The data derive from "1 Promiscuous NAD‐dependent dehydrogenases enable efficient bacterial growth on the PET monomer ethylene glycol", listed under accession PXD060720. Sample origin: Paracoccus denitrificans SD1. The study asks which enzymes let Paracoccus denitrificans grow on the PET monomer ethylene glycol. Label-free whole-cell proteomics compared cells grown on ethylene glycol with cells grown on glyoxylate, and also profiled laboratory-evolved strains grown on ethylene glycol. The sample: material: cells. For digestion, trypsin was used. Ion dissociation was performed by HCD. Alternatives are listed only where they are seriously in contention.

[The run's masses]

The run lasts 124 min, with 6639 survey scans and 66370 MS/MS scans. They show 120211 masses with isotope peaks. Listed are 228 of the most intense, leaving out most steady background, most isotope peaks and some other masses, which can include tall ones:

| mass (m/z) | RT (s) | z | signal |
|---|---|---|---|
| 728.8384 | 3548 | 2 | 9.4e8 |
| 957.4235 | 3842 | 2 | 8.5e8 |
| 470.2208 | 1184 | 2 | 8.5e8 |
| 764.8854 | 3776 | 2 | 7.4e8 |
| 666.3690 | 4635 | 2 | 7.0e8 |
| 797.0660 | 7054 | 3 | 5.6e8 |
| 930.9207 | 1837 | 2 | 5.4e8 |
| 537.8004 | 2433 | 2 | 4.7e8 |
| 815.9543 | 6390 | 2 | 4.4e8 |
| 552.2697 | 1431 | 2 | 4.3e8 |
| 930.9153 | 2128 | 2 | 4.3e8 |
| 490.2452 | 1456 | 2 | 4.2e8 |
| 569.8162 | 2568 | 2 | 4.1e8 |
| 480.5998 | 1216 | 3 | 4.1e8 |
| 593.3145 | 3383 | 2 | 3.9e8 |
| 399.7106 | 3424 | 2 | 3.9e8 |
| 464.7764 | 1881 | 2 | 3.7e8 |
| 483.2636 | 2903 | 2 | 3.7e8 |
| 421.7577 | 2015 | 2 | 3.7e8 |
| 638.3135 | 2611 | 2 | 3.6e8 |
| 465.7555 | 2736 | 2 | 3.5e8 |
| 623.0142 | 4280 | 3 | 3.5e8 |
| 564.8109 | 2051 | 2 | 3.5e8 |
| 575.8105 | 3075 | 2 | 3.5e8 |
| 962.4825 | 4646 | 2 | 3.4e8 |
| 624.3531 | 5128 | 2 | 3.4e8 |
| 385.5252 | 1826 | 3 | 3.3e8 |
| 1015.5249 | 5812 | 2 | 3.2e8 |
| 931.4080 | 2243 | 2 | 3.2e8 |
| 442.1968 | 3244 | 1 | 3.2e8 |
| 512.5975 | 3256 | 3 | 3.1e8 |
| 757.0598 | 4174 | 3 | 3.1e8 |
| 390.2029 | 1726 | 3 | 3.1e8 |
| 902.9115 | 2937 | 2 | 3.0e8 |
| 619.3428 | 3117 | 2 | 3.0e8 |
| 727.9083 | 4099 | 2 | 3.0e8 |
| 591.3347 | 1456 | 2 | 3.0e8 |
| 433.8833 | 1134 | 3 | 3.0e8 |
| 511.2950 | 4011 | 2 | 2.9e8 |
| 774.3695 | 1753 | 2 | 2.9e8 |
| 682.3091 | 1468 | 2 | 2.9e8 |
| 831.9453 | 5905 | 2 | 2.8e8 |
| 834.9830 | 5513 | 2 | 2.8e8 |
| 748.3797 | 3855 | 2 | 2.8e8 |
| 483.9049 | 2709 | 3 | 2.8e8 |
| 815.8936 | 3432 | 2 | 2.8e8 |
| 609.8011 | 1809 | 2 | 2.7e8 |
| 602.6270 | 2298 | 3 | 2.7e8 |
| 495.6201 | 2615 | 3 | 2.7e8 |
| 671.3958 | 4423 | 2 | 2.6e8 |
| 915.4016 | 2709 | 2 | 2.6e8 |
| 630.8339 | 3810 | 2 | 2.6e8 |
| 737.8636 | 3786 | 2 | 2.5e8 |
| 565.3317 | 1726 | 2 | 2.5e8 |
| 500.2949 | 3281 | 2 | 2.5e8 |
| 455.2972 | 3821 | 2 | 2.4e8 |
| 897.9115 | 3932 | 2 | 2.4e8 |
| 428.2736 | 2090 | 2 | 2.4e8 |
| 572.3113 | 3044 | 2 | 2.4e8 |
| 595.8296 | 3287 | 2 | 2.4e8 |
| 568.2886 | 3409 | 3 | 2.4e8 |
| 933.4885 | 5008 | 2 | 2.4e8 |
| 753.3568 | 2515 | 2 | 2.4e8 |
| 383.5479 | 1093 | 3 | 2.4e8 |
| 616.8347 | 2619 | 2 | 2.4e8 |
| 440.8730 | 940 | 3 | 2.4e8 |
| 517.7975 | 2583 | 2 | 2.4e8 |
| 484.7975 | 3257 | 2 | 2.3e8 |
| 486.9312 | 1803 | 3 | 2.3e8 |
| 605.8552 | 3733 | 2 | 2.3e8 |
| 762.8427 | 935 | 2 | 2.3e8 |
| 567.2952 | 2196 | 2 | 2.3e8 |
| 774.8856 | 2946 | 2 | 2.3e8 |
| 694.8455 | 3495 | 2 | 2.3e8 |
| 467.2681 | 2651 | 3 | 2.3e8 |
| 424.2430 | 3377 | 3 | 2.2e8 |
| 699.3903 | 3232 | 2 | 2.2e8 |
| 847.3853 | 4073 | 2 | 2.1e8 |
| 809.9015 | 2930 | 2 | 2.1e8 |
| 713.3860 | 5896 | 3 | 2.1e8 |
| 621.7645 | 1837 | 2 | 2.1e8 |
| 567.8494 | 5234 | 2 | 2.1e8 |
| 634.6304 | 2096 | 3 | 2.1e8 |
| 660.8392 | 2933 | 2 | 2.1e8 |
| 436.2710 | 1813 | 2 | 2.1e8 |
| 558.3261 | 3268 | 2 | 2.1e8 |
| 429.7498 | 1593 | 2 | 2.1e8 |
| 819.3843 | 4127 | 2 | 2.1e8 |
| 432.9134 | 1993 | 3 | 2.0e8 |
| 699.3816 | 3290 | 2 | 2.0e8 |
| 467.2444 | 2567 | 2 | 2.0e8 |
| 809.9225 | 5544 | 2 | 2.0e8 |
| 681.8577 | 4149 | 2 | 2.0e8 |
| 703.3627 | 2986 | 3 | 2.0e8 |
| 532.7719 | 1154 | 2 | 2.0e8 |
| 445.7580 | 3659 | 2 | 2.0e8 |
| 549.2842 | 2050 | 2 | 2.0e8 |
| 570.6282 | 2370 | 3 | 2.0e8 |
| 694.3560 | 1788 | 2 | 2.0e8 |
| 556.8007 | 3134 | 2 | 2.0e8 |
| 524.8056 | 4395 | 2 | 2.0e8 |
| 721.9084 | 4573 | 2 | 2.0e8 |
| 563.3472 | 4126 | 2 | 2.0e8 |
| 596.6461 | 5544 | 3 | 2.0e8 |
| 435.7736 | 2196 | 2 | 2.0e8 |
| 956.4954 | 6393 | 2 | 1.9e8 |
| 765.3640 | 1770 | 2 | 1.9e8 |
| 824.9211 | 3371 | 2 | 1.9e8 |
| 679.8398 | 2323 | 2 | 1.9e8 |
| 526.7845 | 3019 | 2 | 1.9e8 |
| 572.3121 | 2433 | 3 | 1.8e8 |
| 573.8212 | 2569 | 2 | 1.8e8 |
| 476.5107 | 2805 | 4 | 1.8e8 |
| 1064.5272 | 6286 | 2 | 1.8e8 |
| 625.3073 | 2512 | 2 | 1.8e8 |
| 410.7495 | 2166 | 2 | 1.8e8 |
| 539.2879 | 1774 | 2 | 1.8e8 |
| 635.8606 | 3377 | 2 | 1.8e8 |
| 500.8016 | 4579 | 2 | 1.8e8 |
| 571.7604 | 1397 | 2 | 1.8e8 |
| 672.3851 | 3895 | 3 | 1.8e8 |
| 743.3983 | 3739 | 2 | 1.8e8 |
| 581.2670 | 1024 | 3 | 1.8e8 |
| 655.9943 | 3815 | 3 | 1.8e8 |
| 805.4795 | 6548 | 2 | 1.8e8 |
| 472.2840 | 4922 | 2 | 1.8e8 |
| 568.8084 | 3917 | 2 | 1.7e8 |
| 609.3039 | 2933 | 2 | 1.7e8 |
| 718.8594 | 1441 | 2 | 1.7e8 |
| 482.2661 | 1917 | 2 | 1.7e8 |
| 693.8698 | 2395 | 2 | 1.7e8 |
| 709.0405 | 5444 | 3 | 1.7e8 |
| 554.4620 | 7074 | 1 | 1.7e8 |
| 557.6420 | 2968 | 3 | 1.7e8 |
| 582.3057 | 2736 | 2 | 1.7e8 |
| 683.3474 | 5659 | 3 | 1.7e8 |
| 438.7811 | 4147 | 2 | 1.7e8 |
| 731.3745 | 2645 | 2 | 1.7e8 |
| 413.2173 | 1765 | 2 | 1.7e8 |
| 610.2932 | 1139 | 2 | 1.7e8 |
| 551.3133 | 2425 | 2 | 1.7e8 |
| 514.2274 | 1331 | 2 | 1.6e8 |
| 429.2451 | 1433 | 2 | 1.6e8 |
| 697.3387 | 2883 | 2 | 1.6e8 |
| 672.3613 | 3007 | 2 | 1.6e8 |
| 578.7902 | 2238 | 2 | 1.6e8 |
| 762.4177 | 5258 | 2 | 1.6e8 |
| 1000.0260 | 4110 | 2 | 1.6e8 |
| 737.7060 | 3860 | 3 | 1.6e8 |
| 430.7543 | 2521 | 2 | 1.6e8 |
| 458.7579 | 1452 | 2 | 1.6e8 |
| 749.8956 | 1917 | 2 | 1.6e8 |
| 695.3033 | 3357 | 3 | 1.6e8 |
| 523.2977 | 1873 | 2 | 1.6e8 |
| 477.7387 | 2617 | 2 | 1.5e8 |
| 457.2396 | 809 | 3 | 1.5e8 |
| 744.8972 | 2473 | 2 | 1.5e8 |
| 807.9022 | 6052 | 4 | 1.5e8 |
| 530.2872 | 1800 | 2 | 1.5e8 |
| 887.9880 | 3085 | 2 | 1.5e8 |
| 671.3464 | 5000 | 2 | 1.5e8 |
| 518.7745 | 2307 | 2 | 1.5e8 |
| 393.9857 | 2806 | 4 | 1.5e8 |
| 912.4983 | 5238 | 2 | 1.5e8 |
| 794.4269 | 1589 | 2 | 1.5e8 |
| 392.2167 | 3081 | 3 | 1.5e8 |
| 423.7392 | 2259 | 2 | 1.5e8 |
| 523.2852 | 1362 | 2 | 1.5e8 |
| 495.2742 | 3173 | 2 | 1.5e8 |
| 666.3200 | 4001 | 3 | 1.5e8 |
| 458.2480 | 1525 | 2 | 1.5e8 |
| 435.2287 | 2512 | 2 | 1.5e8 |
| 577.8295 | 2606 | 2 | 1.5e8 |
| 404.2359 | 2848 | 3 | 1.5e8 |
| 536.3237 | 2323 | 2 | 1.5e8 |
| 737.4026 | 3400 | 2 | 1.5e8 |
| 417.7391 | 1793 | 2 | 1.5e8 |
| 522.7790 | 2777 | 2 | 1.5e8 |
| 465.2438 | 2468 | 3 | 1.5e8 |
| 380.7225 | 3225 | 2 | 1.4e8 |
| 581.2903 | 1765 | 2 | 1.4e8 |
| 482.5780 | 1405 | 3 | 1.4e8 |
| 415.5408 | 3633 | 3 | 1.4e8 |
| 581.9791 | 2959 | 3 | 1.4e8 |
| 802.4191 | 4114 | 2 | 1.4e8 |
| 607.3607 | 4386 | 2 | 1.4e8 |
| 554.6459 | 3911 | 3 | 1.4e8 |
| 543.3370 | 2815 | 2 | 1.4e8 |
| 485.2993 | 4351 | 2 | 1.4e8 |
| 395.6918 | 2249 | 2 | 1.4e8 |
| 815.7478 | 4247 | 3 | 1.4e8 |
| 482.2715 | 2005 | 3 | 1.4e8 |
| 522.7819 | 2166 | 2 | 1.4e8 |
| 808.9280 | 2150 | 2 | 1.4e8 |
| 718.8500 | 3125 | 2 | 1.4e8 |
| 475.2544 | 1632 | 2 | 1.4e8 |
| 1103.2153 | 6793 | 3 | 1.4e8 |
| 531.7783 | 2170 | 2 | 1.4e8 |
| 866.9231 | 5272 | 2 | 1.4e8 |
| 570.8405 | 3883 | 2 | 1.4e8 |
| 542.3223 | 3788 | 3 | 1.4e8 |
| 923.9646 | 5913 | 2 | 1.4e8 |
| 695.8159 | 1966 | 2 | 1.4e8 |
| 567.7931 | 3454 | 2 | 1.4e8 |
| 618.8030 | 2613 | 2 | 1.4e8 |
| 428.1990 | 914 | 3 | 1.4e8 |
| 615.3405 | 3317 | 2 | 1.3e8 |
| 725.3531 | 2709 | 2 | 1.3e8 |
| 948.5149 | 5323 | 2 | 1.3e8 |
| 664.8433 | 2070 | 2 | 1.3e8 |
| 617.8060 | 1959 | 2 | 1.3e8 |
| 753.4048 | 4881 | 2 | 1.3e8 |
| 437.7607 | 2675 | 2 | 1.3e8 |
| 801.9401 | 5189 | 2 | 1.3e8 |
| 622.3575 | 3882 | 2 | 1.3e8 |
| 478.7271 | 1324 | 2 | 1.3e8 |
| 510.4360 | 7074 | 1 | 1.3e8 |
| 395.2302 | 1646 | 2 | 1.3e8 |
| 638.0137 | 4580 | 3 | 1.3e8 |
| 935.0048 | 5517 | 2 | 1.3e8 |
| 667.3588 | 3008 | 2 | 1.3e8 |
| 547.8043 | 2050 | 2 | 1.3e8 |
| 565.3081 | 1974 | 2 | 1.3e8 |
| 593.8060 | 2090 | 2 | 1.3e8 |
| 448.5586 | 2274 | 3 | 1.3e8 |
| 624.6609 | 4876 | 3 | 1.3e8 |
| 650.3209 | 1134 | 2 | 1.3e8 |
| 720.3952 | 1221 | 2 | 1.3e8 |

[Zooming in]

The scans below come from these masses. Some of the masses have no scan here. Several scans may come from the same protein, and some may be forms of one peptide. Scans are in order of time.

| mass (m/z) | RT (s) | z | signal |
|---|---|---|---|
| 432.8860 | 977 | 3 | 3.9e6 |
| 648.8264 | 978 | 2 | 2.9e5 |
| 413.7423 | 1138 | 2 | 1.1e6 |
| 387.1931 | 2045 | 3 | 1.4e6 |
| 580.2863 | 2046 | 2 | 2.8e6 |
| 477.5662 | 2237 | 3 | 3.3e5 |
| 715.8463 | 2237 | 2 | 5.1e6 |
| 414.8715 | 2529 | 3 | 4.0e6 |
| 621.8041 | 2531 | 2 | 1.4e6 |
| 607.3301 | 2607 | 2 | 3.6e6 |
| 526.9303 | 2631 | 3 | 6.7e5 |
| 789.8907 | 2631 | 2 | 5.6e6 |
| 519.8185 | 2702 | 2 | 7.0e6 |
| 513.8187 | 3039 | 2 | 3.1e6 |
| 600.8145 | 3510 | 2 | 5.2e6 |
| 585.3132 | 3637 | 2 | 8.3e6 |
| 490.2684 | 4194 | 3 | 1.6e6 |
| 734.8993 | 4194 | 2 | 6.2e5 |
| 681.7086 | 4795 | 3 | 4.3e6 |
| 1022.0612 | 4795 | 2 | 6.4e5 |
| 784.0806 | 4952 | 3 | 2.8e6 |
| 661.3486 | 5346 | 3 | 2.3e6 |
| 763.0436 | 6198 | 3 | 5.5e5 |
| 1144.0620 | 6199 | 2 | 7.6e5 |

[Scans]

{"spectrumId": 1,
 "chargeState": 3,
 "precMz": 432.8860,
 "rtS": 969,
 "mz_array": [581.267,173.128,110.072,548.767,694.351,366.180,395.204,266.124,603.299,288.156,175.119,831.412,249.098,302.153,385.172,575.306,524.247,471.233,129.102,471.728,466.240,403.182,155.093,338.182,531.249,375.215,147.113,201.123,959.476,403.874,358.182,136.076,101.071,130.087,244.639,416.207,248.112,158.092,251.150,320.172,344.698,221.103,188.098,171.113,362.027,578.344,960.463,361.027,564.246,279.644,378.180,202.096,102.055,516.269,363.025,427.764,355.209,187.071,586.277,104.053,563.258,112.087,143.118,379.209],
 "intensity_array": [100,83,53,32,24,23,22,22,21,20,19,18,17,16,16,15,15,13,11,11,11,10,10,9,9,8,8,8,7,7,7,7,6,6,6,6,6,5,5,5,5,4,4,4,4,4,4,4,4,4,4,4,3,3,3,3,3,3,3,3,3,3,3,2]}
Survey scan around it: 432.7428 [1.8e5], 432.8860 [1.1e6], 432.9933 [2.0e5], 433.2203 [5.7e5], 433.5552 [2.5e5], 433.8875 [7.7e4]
Sequence: SLHQHIGEGYR
Estimated confidence: 99%
Source protein: Peptidyl-tRNA hydrolase (pth, A1B1H5)
Fragment annotation:
175.12  y1 +R
395.20  y3 +GY
524.25  y4 +E
581.27  y5 +G
694.35  y6 +I
831.41  y7 +H
416.21  y7 2+
548.77  y9 2+ +HQ
366.18  y9 3+
403.87  y10 3+ +L
201.12  b2 +SL
338.18  b3 +H
466.24  b4 +Q
603.30  b5 +H
302.15  b5 2+
959.48  b9
158.09  y1-NH3
378.18  y3-NH3
563.26  y5-H2O
564.25  y5-NH3
320.17  b3-H2O
586.28  b5-NH3
471.23  b9-H2O 2+
471.73  b9-NH3 2+
173.13  a2
575.31  a5
143.12  IG-CO internal
171.11  IG internal
187.07  GE internal
251.15  LH internal
266.12  HQ internal
379.21  LHQ internal
403.18  HQH internal
516.27  LHQH internal
101.07  imm. Q
102.06  imm. E
110.07  imm. H
112.09  imm. R-NH3
136.08  imm. Y

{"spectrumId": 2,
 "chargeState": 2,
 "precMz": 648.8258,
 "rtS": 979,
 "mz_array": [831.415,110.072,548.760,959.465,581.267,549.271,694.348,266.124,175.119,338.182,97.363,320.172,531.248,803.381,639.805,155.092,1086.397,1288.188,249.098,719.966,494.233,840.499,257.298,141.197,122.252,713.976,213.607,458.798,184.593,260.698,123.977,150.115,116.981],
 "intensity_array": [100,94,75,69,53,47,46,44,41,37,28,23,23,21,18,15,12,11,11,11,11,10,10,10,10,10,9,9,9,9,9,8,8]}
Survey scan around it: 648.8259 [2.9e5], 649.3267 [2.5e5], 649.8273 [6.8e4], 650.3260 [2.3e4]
The same neutral mass as scan 1, in a different charge state and at about the same time. Shared peaks include scan 1's b3, b9, y1, y5, y6, y7 and y9 2+.
Sequence: SLHQHIGEGYR
Estimated confidence: 99%
Source protein: Peptidyl-tRNA hydrolase (pth, A1B1H5)
Fragment annotation:
175.12  y1 +R
581.27  y5
694.35  y6 +I
831.42  y7 +H
548.76  y9 2+ +HQ
338.18  b3 +SLH
959.47  b9
320.17  b3-H2O
266.12  HQ internal
110.07  imm. H

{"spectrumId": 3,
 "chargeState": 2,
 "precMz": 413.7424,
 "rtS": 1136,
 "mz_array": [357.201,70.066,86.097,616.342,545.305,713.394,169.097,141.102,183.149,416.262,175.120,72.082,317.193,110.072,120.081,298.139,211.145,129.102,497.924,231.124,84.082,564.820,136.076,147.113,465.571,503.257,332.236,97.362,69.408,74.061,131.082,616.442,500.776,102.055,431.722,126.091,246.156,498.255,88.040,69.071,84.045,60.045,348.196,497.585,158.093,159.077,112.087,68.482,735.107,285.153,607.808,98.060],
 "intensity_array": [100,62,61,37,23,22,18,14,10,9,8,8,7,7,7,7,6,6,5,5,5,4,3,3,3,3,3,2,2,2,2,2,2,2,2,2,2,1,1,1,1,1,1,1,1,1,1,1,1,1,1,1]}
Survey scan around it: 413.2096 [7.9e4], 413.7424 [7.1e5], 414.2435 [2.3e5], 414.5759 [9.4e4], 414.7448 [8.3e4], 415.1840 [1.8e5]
Sequence: IPAEVAAR
Estimated confidence: 99%
Source protein: 4-hydroxybenzoyl-CoA thioesterase (Pden_0682, A1AZV0)
Fragment annotation:
175.12  y1 +R
246.16  y2 +A
317.19  y3 +A
416.26  y4 +V
545.31  y5 +E
616.34  y6 +A
713.39  y7 +P
357.20  y7 2+
211.15  b2 +IP
158.09  y1-NH3
348.20  y7-H2O 2+
183.15  a2
141.10  PA-CO internal
169.10  PA internal
298.14  PAE internal
70.07  imm. P
72.08  imm. V
84.05  imm. E-H2O
86.10  imm. L/I
102.06  imm. E
112.09  imm. R-NH3

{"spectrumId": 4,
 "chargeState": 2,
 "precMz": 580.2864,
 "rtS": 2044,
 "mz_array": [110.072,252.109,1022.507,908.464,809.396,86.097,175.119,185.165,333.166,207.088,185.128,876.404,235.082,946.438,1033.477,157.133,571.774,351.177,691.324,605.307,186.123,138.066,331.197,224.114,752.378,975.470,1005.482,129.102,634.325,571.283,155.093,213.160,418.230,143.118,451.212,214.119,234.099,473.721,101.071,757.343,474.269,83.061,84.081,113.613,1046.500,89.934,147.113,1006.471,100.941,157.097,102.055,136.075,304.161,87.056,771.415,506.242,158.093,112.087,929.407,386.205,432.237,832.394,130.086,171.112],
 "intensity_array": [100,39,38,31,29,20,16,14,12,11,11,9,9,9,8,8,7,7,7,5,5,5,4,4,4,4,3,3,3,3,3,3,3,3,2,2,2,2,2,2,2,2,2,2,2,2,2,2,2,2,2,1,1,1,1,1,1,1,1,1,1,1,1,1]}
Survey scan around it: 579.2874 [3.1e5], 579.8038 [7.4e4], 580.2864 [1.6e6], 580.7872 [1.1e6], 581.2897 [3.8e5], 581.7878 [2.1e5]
Sequence: HNVGFMAVER
Estimated confidence: 99%
Source protein: Peptidyl-tRNA hydrolase (pth, A1B1H5)
Fragment annotation:
175.12  y1 +R
304.16  y2 +E
474.27  y4 +AV
605.31  y5 +M
752.38  y6 +F
809.40  y7 +G
908.46  y8 +V
1022.51  y9 +N
252.11  b2 +HN
351.18  b3 +V
757.34  b7
158.09  y1-NH3
386.21  y3-NH3
1005.48  y9-NH3
234.10  b2-H2O
235.08  b2-NH3
333.17  b3-H2O
224.11  a2
571.28  prec-H2O 2+
571.77  prec-NH3 2+
129.10  VG-CO internal
143.12  AV-CO internal
157.10  VG internal
171.11  AV internal
186.12  NV-CO internal
214.12  NV internal
87.06  imm. N
102.06  imm. E
110.07  imm. H
112.09  imm. R-NH3

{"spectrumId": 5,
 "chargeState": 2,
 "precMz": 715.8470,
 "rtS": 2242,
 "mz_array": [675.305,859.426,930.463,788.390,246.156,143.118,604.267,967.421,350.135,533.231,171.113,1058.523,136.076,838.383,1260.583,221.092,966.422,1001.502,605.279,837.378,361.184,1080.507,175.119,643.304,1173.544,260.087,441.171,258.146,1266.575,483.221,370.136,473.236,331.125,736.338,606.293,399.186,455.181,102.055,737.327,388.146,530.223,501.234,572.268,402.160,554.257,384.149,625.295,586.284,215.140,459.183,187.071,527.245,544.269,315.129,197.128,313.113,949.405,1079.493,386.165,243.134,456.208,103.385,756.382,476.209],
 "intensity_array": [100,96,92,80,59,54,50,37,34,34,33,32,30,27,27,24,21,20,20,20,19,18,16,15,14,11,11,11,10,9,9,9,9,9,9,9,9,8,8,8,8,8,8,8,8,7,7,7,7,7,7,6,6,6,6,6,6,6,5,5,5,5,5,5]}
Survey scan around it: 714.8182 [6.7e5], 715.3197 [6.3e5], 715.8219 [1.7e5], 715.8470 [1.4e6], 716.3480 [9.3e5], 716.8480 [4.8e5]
Sequence: GISDGAAALAAGDDAR
Estimated confidence: 99%
Source protein: Peptidyl-tRNA hydrolase (pth, A1B1H5)
Fragment annotation:
175.12  y1 +R
246.16  y2 +A
361.18  y3 +D
476.21  y4 +D
533.23  y5 +G
604.27  y6 +A
675.31  y7 +A
788.39  y8 +L
859.43  y9 +A
930.46  y10 +A
1001.50  y11 +A
1058.52  y12 +G
1173.54  y13 +D
1260.58  y14 +S
171.11  b2 +GI
258.15  b3 +S
501.23  b6 +DGA
572.27  b7 +A
643.30  b8 +A
756.38  b9 +L
459.18  y4-NH3
483.22  b6-H2O
554.26  b7-H2O
625.30  b8-H2O
143.12  a2
473.24  a6
544.27  a7
187.07  DA internal
260.09  SDG internal
315.13  DGAA internal
331.13  SDGA internal

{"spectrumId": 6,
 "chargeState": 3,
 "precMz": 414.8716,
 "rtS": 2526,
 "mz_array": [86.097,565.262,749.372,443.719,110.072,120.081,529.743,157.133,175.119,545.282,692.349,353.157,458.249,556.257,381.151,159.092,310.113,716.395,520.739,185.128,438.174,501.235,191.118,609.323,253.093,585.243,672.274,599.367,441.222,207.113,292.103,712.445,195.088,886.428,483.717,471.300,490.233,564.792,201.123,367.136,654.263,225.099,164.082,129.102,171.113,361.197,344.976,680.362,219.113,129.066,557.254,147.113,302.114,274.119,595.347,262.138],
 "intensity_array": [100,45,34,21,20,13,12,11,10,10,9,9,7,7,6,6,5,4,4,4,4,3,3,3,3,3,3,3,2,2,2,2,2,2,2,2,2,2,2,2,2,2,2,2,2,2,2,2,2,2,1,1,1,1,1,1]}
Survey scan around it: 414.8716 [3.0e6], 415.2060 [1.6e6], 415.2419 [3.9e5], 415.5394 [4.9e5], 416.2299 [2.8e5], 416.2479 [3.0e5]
Sequence: IAGDHGFSPWR
Estimated confidence: 99%
Source protein: Peptidyl-tRNA hydrolase (pth, A1B1H5)
Fragment annotation:
175.12  y1 +R
361.20  y2 +W
458.25  y3 +P
545.28  y4 +S
692.35  y5 +F
749.37  y6 +G
886.43  y7 +H
443.72  y7 2+
501.24  y8 2+ +D
529.74  y9 2+ +G
565.26  y10 2+ +A
185.13  b2 +IA
441.22  y3-NH3
520.74  y9-H2O 2+
556.26  y10-H2O 2+
157.13  a2
129.07  AG internal
195.09  HG internal
225.10  DH-CO internal
253.09  DH internal
310.11  GDH internal
367.14  GDHG internal
381.15  AGDH internal
86.10  imm. L/I
110.07  imm. H
120.08  imm. F
159.09  imm. W

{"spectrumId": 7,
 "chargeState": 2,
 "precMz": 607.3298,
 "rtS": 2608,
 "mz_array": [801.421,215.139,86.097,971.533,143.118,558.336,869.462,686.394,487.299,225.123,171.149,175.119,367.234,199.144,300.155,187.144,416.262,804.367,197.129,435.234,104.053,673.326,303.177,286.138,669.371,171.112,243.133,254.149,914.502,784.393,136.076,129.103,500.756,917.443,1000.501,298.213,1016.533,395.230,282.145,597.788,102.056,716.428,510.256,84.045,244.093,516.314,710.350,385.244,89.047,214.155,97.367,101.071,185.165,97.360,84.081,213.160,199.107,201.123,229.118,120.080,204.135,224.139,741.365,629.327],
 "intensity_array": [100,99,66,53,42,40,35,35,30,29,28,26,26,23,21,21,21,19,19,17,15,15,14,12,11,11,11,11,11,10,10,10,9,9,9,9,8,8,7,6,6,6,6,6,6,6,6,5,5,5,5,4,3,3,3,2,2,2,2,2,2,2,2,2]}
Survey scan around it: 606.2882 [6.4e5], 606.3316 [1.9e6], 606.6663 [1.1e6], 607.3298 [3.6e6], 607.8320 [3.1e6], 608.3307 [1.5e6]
Sequence: ELGIDQAALQR
Estimated confidence: 99%
Source protein: 4-hydroxybenzoyl-CoA thioesterase (Pden_0682, A1AZV0)
Fragment annotation:
175.12  y1 +R
303.18  y2 +Q
416.26  y3 +L
487.30  y4 +A
558.34  y5 +A
686.39  y6 +Q
801.42  y7 +D
914.50  y8 +I
971.53  y9 +G
243.13  b2 +EL
300.16  b3 +G
669.37  y6-NH3
784.39  y7-NH3
225.12  b2-H2O
282.15  b3-H2O
395.23  b4-H2O
510.26  b5-H2O
102.06  a1
215.14  a2
143.12  LG-CO internal
171.11  LG internal
201.12  ID-CO internal
229.12  ID internal
244.09  DQ internal
286.14  GID internal
84.05  imm. E-H2O
86.10  imm. L/I
101.07  imm. Q

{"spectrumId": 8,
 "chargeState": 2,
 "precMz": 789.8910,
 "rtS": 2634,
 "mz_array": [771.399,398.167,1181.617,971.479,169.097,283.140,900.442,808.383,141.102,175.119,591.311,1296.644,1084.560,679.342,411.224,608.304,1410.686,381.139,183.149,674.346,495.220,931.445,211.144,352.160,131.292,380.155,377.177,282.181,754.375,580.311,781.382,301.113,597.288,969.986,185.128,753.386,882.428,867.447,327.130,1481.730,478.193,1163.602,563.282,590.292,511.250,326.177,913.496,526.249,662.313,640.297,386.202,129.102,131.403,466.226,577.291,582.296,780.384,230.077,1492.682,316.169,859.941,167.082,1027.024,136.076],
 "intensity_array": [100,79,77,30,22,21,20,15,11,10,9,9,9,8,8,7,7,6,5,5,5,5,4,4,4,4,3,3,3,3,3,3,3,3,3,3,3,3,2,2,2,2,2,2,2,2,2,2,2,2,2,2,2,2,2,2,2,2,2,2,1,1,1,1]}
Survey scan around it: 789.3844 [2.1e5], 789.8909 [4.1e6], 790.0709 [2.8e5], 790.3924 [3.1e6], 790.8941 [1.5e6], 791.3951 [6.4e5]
Sequence: PANDPIAEPPSLSDR
Estimated confidence: 99%
Source protein: Peptidyl-tRNA hydrolase (pth, A1B1H5)
Fragment annotation:
175.12  y1 +R
377.18  y3 +SD
577.29  y5 +SL
674.35  y6 +P
771.40  y7 +P
386.20  y7 2+
900.44  y8 +E
971.48  y9 +A
1084.56  y10 +I
1181.62  y11 +P
591.31  y11 2+
1296.64  y12 +D
1410.69  y13 +N
1481.73  y14 +A
169.10  b2 +PA
283.14  b3 +N
398.17  b4 +D
495.22  b5 +P
608.30  b6 +I
679.34  b7 +A
808.38  b8 +E
753.39  y7-H2O
754.38  y7-NH3
882.43  y8-H2O
1163.60  y11-H2O
380.16  b4-H2O
381.14  b4-NH3
478.19  b5-NH3
590.29  b6-H2O
662.31  b7-NH3
141.10  a2
580.31  a6
780.38  a8
781.38  prec-NH3 2+
183.15  PI-CO internal
185.13  IA internal
211.14  PI internal
230.08  ND internal
282.18  PIA internal
301.11  AND internal
327.13  NDP internal
411.22  PIAE internal
597.29  PPSLSD internal

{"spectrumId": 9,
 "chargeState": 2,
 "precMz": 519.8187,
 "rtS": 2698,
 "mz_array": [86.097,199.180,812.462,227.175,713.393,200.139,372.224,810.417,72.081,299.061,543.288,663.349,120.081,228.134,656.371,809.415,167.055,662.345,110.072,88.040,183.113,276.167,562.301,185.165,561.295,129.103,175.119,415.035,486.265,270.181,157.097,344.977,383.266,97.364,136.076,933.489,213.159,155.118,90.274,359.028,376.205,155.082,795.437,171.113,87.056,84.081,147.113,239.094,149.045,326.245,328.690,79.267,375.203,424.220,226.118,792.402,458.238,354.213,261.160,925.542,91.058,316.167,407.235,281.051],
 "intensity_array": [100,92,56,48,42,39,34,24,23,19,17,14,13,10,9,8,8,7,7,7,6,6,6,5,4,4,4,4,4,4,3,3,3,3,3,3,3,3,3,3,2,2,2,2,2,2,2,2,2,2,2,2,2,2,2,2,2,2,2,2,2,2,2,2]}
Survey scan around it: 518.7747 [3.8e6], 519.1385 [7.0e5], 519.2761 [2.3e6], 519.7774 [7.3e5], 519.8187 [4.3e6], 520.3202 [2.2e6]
Sequence: LIVGLGNPGAK
Estimated confidence: 99%
Source protein: Peptidyl-tRNA hydrolase (pth, A1B1H5)
Fragment annotation:
147.11  y1 +K
372.22  y4 +PGA
486.27  y5 +N
543.29  y6 +G
656.37  y7 +L
328.69  y7 2+
713.39  y8 +G
812.46  y9 +V
925.54  y10 +I
227.18  b2 +LI
326.25  b3 +V
383.27  b4 +G
129.10  y1-H2O
200.14  y2-H2O
354.21  y4-H2O
795.44  y9-NH3
199.18  a2
155.08  PG internal
157.10  VG internal
171.11  GL internal
185.17  IV-CO internal
213.16  IV internal
226.12  PGA internal
270.18  IVG internal
72.08  imm. V
84.08  imm. K-NH3
86.10  imm. L/I
87.06  imm. N
Looks chimeric with: NLFTGVETR (2+, m/z 518.77): y1 175.12, b2 228.13, y2 276.17, b3 375.20, y5 561.30, y6 662.35, y7 809.42

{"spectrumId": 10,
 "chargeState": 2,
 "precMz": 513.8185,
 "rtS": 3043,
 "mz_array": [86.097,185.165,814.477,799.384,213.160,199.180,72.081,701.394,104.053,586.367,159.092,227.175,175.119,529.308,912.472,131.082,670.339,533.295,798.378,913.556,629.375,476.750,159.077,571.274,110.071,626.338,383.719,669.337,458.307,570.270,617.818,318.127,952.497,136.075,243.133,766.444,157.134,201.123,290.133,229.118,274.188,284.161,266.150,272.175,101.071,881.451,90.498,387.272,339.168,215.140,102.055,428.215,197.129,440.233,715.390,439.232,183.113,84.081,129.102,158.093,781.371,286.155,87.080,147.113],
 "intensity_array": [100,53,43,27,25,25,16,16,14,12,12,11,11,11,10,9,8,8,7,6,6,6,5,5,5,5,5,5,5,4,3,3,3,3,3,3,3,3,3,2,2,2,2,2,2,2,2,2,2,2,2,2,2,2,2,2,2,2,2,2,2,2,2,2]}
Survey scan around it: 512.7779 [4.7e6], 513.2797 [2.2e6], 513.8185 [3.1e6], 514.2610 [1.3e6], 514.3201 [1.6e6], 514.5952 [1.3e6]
Sequence: IVLDQAIVR
Estimated confidence: 99%
Source protein: 4-hydroxybenzoyl-CoA thioesterase (Pden_0682, A1AZV0)
Fragment annotation:
175.12  y1 +R
274.19  y2 +V
387.27  y3 +I
458.31  y4 +A
586.37  y5 +Q
701.39  y6 +D
814.48  y7 +L
213.16  b2 +IV
158.09  y1-NH3
185.17  a2
201.12  LD-CO internal
229.12  LD internal
428.22  LDQA internal
72.08  imm. V
86.10  imm. L/I
101.07  imm. Q

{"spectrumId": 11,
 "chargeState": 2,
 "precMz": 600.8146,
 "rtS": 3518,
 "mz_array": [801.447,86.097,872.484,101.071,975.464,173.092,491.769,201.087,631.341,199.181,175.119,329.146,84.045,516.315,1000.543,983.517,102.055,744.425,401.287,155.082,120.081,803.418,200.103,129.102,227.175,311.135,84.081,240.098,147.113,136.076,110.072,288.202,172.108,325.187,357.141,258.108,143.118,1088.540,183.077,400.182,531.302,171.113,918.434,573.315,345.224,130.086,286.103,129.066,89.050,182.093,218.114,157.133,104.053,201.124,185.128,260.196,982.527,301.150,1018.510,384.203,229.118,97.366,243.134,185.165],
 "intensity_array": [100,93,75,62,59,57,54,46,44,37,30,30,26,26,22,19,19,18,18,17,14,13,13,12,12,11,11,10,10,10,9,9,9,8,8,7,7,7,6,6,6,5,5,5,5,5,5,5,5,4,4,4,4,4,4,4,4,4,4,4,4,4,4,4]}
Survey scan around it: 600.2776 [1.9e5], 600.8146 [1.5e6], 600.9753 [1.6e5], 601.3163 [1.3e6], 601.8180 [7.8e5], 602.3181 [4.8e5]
Sequence: AEQAGLDDLLR
Estimated confidence: 99%
Source protein: Peptidyl-tRNA hydrolase (pth, A1B1H5)
Fragment annotation:
175.12  y1 +R
288.20  y2 +L
401.29  y3 +L
516.32  y4 +D
631.34  y5 +D
744.43  y6 +L
801.45  y7 +G
872.48  y8 +A
1000.54  y9 +Q
201.09  b2 +AE
329.15  b3 +Q
400.18  b4 +A
982.53  y9-H2O
983.52  y9-NH3
491.77  y9-H2O 2+
183.08  b2-H2O
311.14  b3-H2O
173.09  a2
301.15  a3
129.07  AG internal
143.12  GL-CO internal
171.11  GL internal
172.11  QA-CO internal
199.18  LL-CO internal
200.10  QA internal
201.12  LD-CO internal
227.18  LL internal
229.12  LD internal
240.10  EQ-H2O internal
258.11  EQ internal
84.05  imm. E-H2O
86.10  imm. L/I
101.07  imm. Q
102.06  imm. E

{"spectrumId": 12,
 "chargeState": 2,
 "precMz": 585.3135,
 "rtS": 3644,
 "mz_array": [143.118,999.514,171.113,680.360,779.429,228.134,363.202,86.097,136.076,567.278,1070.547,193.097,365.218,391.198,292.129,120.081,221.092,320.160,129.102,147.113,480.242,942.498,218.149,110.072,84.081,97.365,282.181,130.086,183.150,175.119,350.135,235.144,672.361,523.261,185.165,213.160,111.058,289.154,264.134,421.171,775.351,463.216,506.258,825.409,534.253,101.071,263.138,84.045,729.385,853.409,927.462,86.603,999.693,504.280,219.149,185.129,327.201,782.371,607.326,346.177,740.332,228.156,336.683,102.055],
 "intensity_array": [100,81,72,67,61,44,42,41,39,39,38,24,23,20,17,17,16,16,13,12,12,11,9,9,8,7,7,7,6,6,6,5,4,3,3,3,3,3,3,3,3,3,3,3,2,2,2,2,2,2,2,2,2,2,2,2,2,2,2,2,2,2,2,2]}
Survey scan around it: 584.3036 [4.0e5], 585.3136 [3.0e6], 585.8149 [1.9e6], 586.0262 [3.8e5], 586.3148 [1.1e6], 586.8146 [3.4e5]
Sequence: VAGYVLSDFAK
Estimated confidence: 99%
Source protein: Peptidyl-tRNA hydrolase (pth, A1B1H5)
Fragment annotation:
147.11  y1 +K
218.15  y2 +A
365.22  y3 +F
480.24  y4 +D
567.28  y5 +S
680.36  y6 +L
779.43  y7 +V
942.50  y8 +Y
999.51  y9 +G
1070.55  y10 +A
171.11  b2 +VA
228.13  b3 +G
391.20  b4 +Y
129.10  y1-H2O
130.09  y1-NH3
463.22  y4-NH3
143.12  a2
363.20  a4
185.17  VL-CO internal
193.10  GY-CO internal
213.16  VL internal
221.09  GY internal
235.14  YV-CO internal
263.14  YV internal
292.13  AGY internal
320.16  GYV internal
350.14  SDF internal
421.17  SDFA internal
84.08  imm. K-NH3
86.10  imm. L/I
120.08  imm. F
136.08  imm. Y

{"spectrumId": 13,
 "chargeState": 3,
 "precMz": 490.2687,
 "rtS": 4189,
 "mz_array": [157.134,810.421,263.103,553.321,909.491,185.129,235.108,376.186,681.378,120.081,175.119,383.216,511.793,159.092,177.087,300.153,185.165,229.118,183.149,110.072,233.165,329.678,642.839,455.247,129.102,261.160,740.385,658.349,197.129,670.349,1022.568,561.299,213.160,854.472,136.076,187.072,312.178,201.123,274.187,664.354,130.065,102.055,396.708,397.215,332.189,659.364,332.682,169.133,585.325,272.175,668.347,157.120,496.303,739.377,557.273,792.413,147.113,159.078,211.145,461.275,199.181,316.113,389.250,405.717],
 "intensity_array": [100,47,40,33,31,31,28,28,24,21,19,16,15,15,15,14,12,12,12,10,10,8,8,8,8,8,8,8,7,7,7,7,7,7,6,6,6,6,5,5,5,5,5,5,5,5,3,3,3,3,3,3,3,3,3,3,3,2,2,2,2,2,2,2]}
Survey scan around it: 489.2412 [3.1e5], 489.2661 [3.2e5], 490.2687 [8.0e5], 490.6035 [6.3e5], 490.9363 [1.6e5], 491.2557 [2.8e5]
Sequence: ALDFLVEQGLAHR
Estimated confidence: 99%
Source protein: Putative ferric uptake regulator, Fur family (Pden_4139, A1B9K9)
Fragment annotation:
175.12  y1 +R
312.18  y2 +H
383.22  y3 +A
496.30  y4 +L
553.32  y5 +G
681.38  y6 +Q
810.42  y7 +E
405.72  y7 2+
909.49  y8 +V
455.25  y8 2+
1022.57  y9 +L
511.79  y9 2+
585.33  y10 2+ +F
642.84  y11 2+ +D
185.13  b2 +AL
300.15  b3 +D
664.35  y6-NH3
332.68  y6-NH3 2+
792.41  y7-H2O
396.71  y7-H2O 2+
157.13  a2
185.17  LV-CO internal
201.12  LD-CO internal
213.16  LV internal
229.12  LD internal
233.17  FL-CO internal
235.11  DF-CO internal
261.16  FL internal
263.10  DF internal
376.19  LDF internal
102.06  imm. E
110.07  imm. H
120.08  imm. F

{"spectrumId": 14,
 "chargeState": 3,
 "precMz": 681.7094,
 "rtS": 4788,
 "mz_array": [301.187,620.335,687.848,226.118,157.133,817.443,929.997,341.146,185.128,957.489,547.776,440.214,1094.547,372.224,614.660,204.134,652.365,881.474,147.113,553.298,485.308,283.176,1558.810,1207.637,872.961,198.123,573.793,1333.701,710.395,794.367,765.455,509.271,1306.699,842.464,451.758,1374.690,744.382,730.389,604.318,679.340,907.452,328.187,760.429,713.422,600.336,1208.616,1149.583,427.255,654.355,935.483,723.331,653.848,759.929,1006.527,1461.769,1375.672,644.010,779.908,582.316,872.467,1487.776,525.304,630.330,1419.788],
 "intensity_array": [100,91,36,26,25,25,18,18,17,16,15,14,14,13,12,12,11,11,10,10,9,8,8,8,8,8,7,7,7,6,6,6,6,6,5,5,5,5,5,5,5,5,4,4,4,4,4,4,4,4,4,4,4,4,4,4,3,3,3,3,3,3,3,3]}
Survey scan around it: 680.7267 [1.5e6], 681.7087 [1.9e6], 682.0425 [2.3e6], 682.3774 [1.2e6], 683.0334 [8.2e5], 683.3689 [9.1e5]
Sequence: LAPQDVIVLHDELDLAPGK
Estimated confidence: 99%
Source protein: Peptidyl-tRNA hydrolase (pth, A1B1H5)
Fragment annotation:
147.11  y1 +K
204.13  y2 +G
301.19  y3 +P
372.22  y4 +A
485.31  y5 +L
600.34  y6 +D
713.42  y7 +L
842.46  y8 +E
957.49  y9 +D
1094.55  y10 +H
547.78  y10 2+
1207.64  y11 +L
604.32  y11 2+
1306.70  y12 +V
653.85  y12 2+
1419.79  y13 +I
710.40  y13 2+
759.93  y14 2+ +V
817.44  y15 2+ +D
881.47  y16 2+ +Q
930.00  y17 2+ +P
620.34  y17 3+
644.01  y18 3+ +A
185.13  b2 +LA
1558.81  b14
779.91  b14 2+
283.18  y3-H2O
872.47  y16-H2O 2+
872.96  y16-NH3 2+
157.13  a2
198.12  PQ-CO internal
226.12  PQ internal
328.19  DVI internal
341.15  PQD internal
427.26  DVIV internal
440.21  PQDV internal
553.30  PQDVI internal
652.37  PQDVIV internal
654.36  y12 2+ M+1
760.43  y14 2+ M+1

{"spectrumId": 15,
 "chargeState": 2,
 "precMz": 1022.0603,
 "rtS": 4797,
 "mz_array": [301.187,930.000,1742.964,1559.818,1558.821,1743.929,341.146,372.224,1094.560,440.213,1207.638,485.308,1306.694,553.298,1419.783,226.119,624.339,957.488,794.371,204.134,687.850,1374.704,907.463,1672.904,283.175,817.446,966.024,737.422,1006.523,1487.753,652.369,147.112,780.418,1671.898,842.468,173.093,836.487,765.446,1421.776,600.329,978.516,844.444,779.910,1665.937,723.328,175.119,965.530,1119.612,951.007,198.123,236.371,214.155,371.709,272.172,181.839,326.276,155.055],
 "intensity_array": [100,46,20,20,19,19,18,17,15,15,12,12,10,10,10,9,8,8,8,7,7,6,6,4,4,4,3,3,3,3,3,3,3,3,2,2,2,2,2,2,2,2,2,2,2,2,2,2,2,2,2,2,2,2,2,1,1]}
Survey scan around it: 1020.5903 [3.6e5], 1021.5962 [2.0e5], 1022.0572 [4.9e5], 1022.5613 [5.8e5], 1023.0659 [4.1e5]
Same neutral mass as scan 14, at another charge and at about the same time. Recurring here: that scan's y8, y9, y10, y11, y12, y13, y15 2+ and y17 2+.
Sequence: LAPQDVIVLHDELDLAPGK
Estimated confidence: 99%
Source protein: Peptidyl-tRNA hydrolase (pth, A1B1H5)
Fragment annotation:
147.11  y1 +K
204.13  y2 +G
301.19  y3 +P
372.22  y4 +A
485.31  y5 +L
600.33  y6 +D
842.47  y8 +EL
957.49  y9 +D
1094.56  y10 +H
1207.64  y11 +L
1306.69  y12 +V
1419.78  y13 +I
817.45  y15 2+ +DV
930.00  y17 2+ +PQ
965.53  y18 2+ +A
624.34  b6
737.42  b7 +I
836.49  b8 +V
1558.82  b14
779.91  b14 2+
1671.90  b15 +L
1742.96  b16 +A
283.18  y3-H2O
1743.93  y16-H2O
198.12  PQ-CO internal
226.12  PQ internal
341.15  PQD internal
440.21  PQDV internal
553.30  PQDVI internal
652.37  PQDVIV internal
780.42  b14 2+ M+1
966.02  y18 2+ M+1
1559.82  b14 M+1
1672.90  b15 M+1

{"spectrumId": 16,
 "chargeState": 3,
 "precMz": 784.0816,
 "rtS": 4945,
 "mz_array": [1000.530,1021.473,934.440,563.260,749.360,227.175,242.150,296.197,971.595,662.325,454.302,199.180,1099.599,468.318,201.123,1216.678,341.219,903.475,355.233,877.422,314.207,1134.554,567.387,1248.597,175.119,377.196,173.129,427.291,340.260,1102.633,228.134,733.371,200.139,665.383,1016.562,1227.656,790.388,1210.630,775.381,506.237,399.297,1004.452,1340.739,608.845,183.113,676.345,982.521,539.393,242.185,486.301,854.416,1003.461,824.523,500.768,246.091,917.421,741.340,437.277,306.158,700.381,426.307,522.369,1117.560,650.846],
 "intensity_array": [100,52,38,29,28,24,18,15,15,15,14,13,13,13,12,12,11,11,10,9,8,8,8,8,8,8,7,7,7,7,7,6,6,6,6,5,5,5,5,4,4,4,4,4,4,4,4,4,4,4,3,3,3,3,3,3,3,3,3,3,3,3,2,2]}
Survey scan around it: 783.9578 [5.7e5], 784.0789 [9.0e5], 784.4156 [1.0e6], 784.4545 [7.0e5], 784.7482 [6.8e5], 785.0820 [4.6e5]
Sequence: VTLLKPATFMNLSGQSVGEAMR
Estimated confidence: 99%
Source protein: Peptidyl-tRNA hydrolase (pth, A1B1H5)
Fragment annotation:
175.12  y1 +R
306.16  y2 +M
377.20  y3 +A
506.24  y4 +E
563.26  y5 +G
662.33  y6 +V
749.36  y7 +S
877.42  y8 +Q
934.44  y9 +G
1021.47  y10 +S
1134.55  y11 +L
1248.60  y12 +N
201.12  b2 +VT
314.21  b3 +L
427.29  b4 +L
824.52  b8
971.60  b9 +F
486.30  b9 2+
1102.63  b10 +M
1216.68  b11 +N
608.85  b11 2+
665.38  b12 2+ +L
917.42  y9-NH3
1003.46  y10-H2O
1004.45  y10-NH3
1117.56  y21-NH3 2+
183.11  b2-H2O
296.20  b3-H2O
700.38  b13-NH3 2+
173.13  a2
399.30  a4
200.14  NL-CO internal
228.13  NL internal
242.19  LK internal
246.09  MN internal
Looks chimeric with: ILIQVPGIGSAEELK (2+, m/z 783.96): b2 227.18, b3 340.26, b4 468.32, b5 567.39, y7 733.37, y9 903.48, y10 1000.53, y11 1099.60, y12 1227.66, y13 1340.74

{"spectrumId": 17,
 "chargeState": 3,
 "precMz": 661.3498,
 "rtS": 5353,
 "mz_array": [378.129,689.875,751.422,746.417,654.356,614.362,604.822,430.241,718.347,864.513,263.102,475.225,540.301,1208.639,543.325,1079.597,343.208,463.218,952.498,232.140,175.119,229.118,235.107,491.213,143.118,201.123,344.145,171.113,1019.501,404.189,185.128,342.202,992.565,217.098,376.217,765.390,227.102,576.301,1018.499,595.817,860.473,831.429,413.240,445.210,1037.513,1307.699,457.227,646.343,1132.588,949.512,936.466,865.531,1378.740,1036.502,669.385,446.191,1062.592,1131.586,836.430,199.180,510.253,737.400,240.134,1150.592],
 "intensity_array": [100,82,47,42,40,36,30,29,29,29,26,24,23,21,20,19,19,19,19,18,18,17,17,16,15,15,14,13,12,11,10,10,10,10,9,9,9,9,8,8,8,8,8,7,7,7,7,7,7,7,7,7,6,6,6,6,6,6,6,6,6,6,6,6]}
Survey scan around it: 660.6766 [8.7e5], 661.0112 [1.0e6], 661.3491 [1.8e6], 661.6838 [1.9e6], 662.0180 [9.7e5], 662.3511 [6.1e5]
Sequence: FDDLLAVESQLHALSPAR
Estimated confidence: 99%
Source protein: 4-hydroxybenzoyl-CoA thioesterase (Pden_0682, A1AZV0)
Fragment annotation:
175.12  y1 +R
343.21  y3 +PA
430.24  y4 +S
543.33  y5 +L
614.36  y6 +A
751.42  y7 +H
376.22  y7 2+
864.51  y8 +L
992.57  y9 +Q
1079.60  y10 +S
540.30  y10 2+
1208.64  y11 +E
604.82  y11 2+
1307.70  y12 +V
654.36  y12 2+
1378.74  y13 +A
689.88  y13 2+
746.42  y14 2+ +L
860.47  y16 2+ +DL
263.10  b2 +FD
378.13  b3 +D
491.21  b4 +L
595.82  y11-H2O 2+
235.11  a2
463.22  a4
143.12  AV-CO internal
171.11  AV internal
185.13  LA internal
201.12  LS internal
229.12  DL internal
342.20  DLL internal
344.15  DDL internal
413.24  DLLA internal
457.23  DDLL internal

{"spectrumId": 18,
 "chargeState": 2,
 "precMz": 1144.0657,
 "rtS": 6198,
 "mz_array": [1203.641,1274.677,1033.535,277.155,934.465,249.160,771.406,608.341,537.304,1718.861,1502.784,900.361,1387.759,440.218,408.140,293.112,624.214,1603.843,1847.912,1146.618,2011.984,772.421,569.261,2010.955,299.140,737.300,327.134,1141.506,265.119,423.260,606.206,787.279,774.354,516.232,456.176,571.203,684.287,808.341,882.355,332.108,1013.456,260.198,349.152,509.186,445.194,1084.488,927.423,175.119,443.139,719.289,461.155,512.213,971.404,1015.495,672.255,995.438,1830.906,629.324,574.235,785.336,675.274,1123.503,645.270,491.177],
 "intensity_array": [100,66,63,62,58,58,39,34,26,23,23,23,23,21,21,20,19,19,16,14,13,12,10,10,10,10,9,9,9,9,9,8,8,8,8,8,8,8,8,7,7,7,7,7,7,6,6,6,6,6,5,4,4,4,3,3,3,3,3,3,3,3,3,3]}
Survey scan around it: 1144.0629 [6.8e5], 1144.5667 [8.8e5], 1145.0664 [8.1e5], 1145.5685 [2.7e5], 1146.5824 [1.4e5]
Sequence: IYYEDTDLAGIVYYANYLK
Estimated confidence: 99%
Source protein: 4-hydroxybenzoyl-CoA thioesterase (Pden_0682, A1AZV0)
Fragment annotation:
260.20  y2 +LK
423.26  y3 +Y
537.30  y4 +N
608.34  y5 +A
771.41  y6 +Y
934.47  y7 +Y
1033.54  y8 +V
1146.62  y9 +I
1203.64  y10 +G
1274.68  y11 +A
1387.76  y12 +L
1502.78  y13 +D
1603.84  y14 +T
1718.86  y15 +D
1847.91  y16 +E
2010.96  y17 +Y
277.16  b2 +IY
440.22  b3 +Y
569.26  b4 +E
684.29  b5 +D
785.34  b6 +T
900.36  b7 +D
1084.49  b9 +LA
1141.51  b10 +G
629.32  y11-NH3 2+
882.36  b7-H2O
995.44  b8-H2O
1123.50  b10-H2O
249.16  a2
265.12  YE-CO internal
293.11  YE internal
299.14  YY-CO internal
327.13  YY internal
332.11  DTD internal
349.15  YAN internal
408.14  YED internal
445.19  DTDL internal
456.18  YYE internal
461.16  EDTD internal
509.19  YEDT internal
512.21  YYAN internal
571.20  YYED internal

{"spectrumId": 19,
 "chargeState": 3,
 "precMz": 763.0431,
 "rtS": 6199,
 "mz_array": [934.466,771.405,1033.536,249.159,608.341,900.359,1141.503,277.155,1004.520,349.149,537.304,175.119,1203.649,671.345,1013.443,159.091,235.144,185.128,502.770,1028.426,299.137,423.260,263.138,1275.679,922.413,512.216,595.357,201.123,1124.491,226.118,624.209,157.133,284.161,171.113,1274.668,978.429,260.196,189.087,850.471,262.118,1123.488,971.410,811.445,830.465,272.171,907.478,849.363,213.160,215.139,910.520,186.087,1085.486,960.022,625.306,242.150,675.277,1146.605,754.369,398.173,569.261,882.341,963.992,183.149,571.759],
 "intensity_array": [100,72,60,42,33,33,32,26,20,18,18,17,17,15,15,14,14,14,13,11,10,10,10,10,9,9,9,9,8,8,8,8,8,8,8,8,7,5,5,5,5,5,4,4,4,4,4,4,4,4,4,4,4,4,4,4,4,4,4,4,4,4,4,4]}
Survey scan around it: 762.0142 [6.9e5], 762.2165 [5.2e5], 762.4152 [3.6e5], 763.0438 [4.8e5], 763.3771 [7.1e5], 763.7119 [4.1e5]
Same neutral mass as scan 18, in a different charge state and at about the same time. The peaks in common include scan 18's y4, y5, y6, y7, y8, y9, y10 and y11.
Sequence: IYYEDTDLAGIVYYANYLK
Estimated confidence: 99%
Source protein: 4-hydroxybenzoyl-CoA thioesterase (Pden_0682, A1AZV0)
Fragment annotation:
260.20  y2 +LK
423.26  y3 +Y
537.30  y4 +N
608.34  y5 +A
771.41  y6 +Y
934.47  y7 +Y
1033.54  y8 +V
1146.61  y9 +I
1203.65  y10 +G
1274.67  y11 +A
277.16  b2 +IY
569.26  b4 +YE
900.36  b7 +DTD
1013.44  b8 +L
1141.50  b10 +AG
754.37  y6-NH3
882.34  b7-H2O
1123.49  b10-H2O
249.16  a2
157.13  LA-CO internal
171.11  GI internal
185.13  LA internal
186.09  AN internal
213.16  IV internal
235.14  VY-CO internal
242.15  LAG internal
263.14  VY internal
349.15  YAN internal
398.17  YYA internal
512.22  YYAN internal
1275.68  y11 M+1

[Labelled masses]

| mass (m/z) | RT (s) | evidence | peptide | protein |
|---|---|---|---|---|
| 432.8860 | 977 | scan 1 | SLHQHIGEGYR | pth |
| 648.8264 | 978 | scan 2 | SLHQHIGEGYR | pth |
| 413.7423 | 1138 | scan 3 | IPAEVAAR | 4-hydroxybenzoyl-CoA thioesterase (A1AZV0) |
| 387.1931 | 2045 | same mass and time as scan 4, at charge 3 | HNVGFMAVER | pth |
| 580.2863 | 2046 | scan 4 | HNVGFMAVER | pth |
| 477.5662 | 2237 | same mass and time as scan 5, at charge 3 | GISDGAAALAAGDDAR | pth |
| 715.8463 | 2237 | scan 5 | GISDGAAALAAGDDAR | pth |
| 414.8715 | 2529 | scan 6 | IAGDHGFSPWR | pth |
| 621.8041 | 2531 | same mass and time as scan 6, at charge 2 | IAGDHGFSPWR | pth |
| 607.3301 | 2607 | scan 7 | ELGIDQAALQR | 4-hydroxybenzoyl-CoA thioesterase (A1AZV0) |
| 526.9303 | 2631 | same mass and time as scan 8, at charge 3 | PANDPIAEPPSLSDR | pth |
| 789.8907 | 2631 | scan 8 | PANDPIAEPPSLSDR | pth |
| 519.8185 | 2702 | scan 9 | LIVGLGNPGAK | pth |
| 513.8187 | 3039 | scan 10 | IVLDQAIVR | 4-hydroxybenzoyl-CoA thioesterase (A1AZV0) |
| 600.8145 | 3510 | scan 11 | AEQAGLDDLLR | pth |
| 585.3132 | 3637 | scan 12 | VAGYVLSDFAK | pth |
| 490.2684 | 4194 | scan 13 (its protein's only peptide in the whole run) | ALDFLVEQGLAHR | Putative ferric uptake regulator, Fur family (A1B9K9) (rests on one peptide) |
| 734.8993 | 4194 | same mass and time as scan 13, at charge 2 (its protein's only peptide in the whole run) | ALDFLVEQGLAHR | Putative ferric uptake regulator, Fur family (A1B9K9) (rests on one peptide) |
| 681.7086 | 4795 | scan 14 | LAPQDVIVLHDELDLAPGK | pth |
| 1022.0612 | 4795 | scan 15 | LAPQDVIVLHDELDLAPGK | pth |
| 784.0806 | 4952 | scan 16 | VTLLKPATFMNLSGQSVGEAMR | pth |
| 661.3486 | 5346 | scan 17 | FDDLLAVESQLHALSPAR | 4-hydroxybenzoyl-CoA thioesterase (A1AZV0) |
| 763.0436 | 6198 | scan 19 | IYYEDTDLAGIVYYANYLK | 4-hydroxybenzoyl-CoA thioesterase (A1AZV0) |
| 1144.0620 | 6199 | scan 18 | IYYEDTDLAGIVYYANYLK | 4-hydroxybenzoyl-CoA thioesterase (A1AZV0) |

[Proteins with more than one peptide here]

- Scans 1, 2, 4, 5, 6, 8, 9, 11, 12, 14, 15 and 16: 10 peptides of Peptidyl-tRNA hydrolase (pth, A1B1H5). These scans cover residues 3-13, 19-39, 56-77, 81-99, 116-126, 141-178 and 212-226 of its 235 residues.
- Scans 3, 7, 10, 17, 18 and 19: 5 peptides of 4-hydroxybenzoyl-CoA thioesterase (Pden_0682, A1AZV0). These scans cover residues 8-26, 38-48, 68-94 and 118-125 of its 134 residues.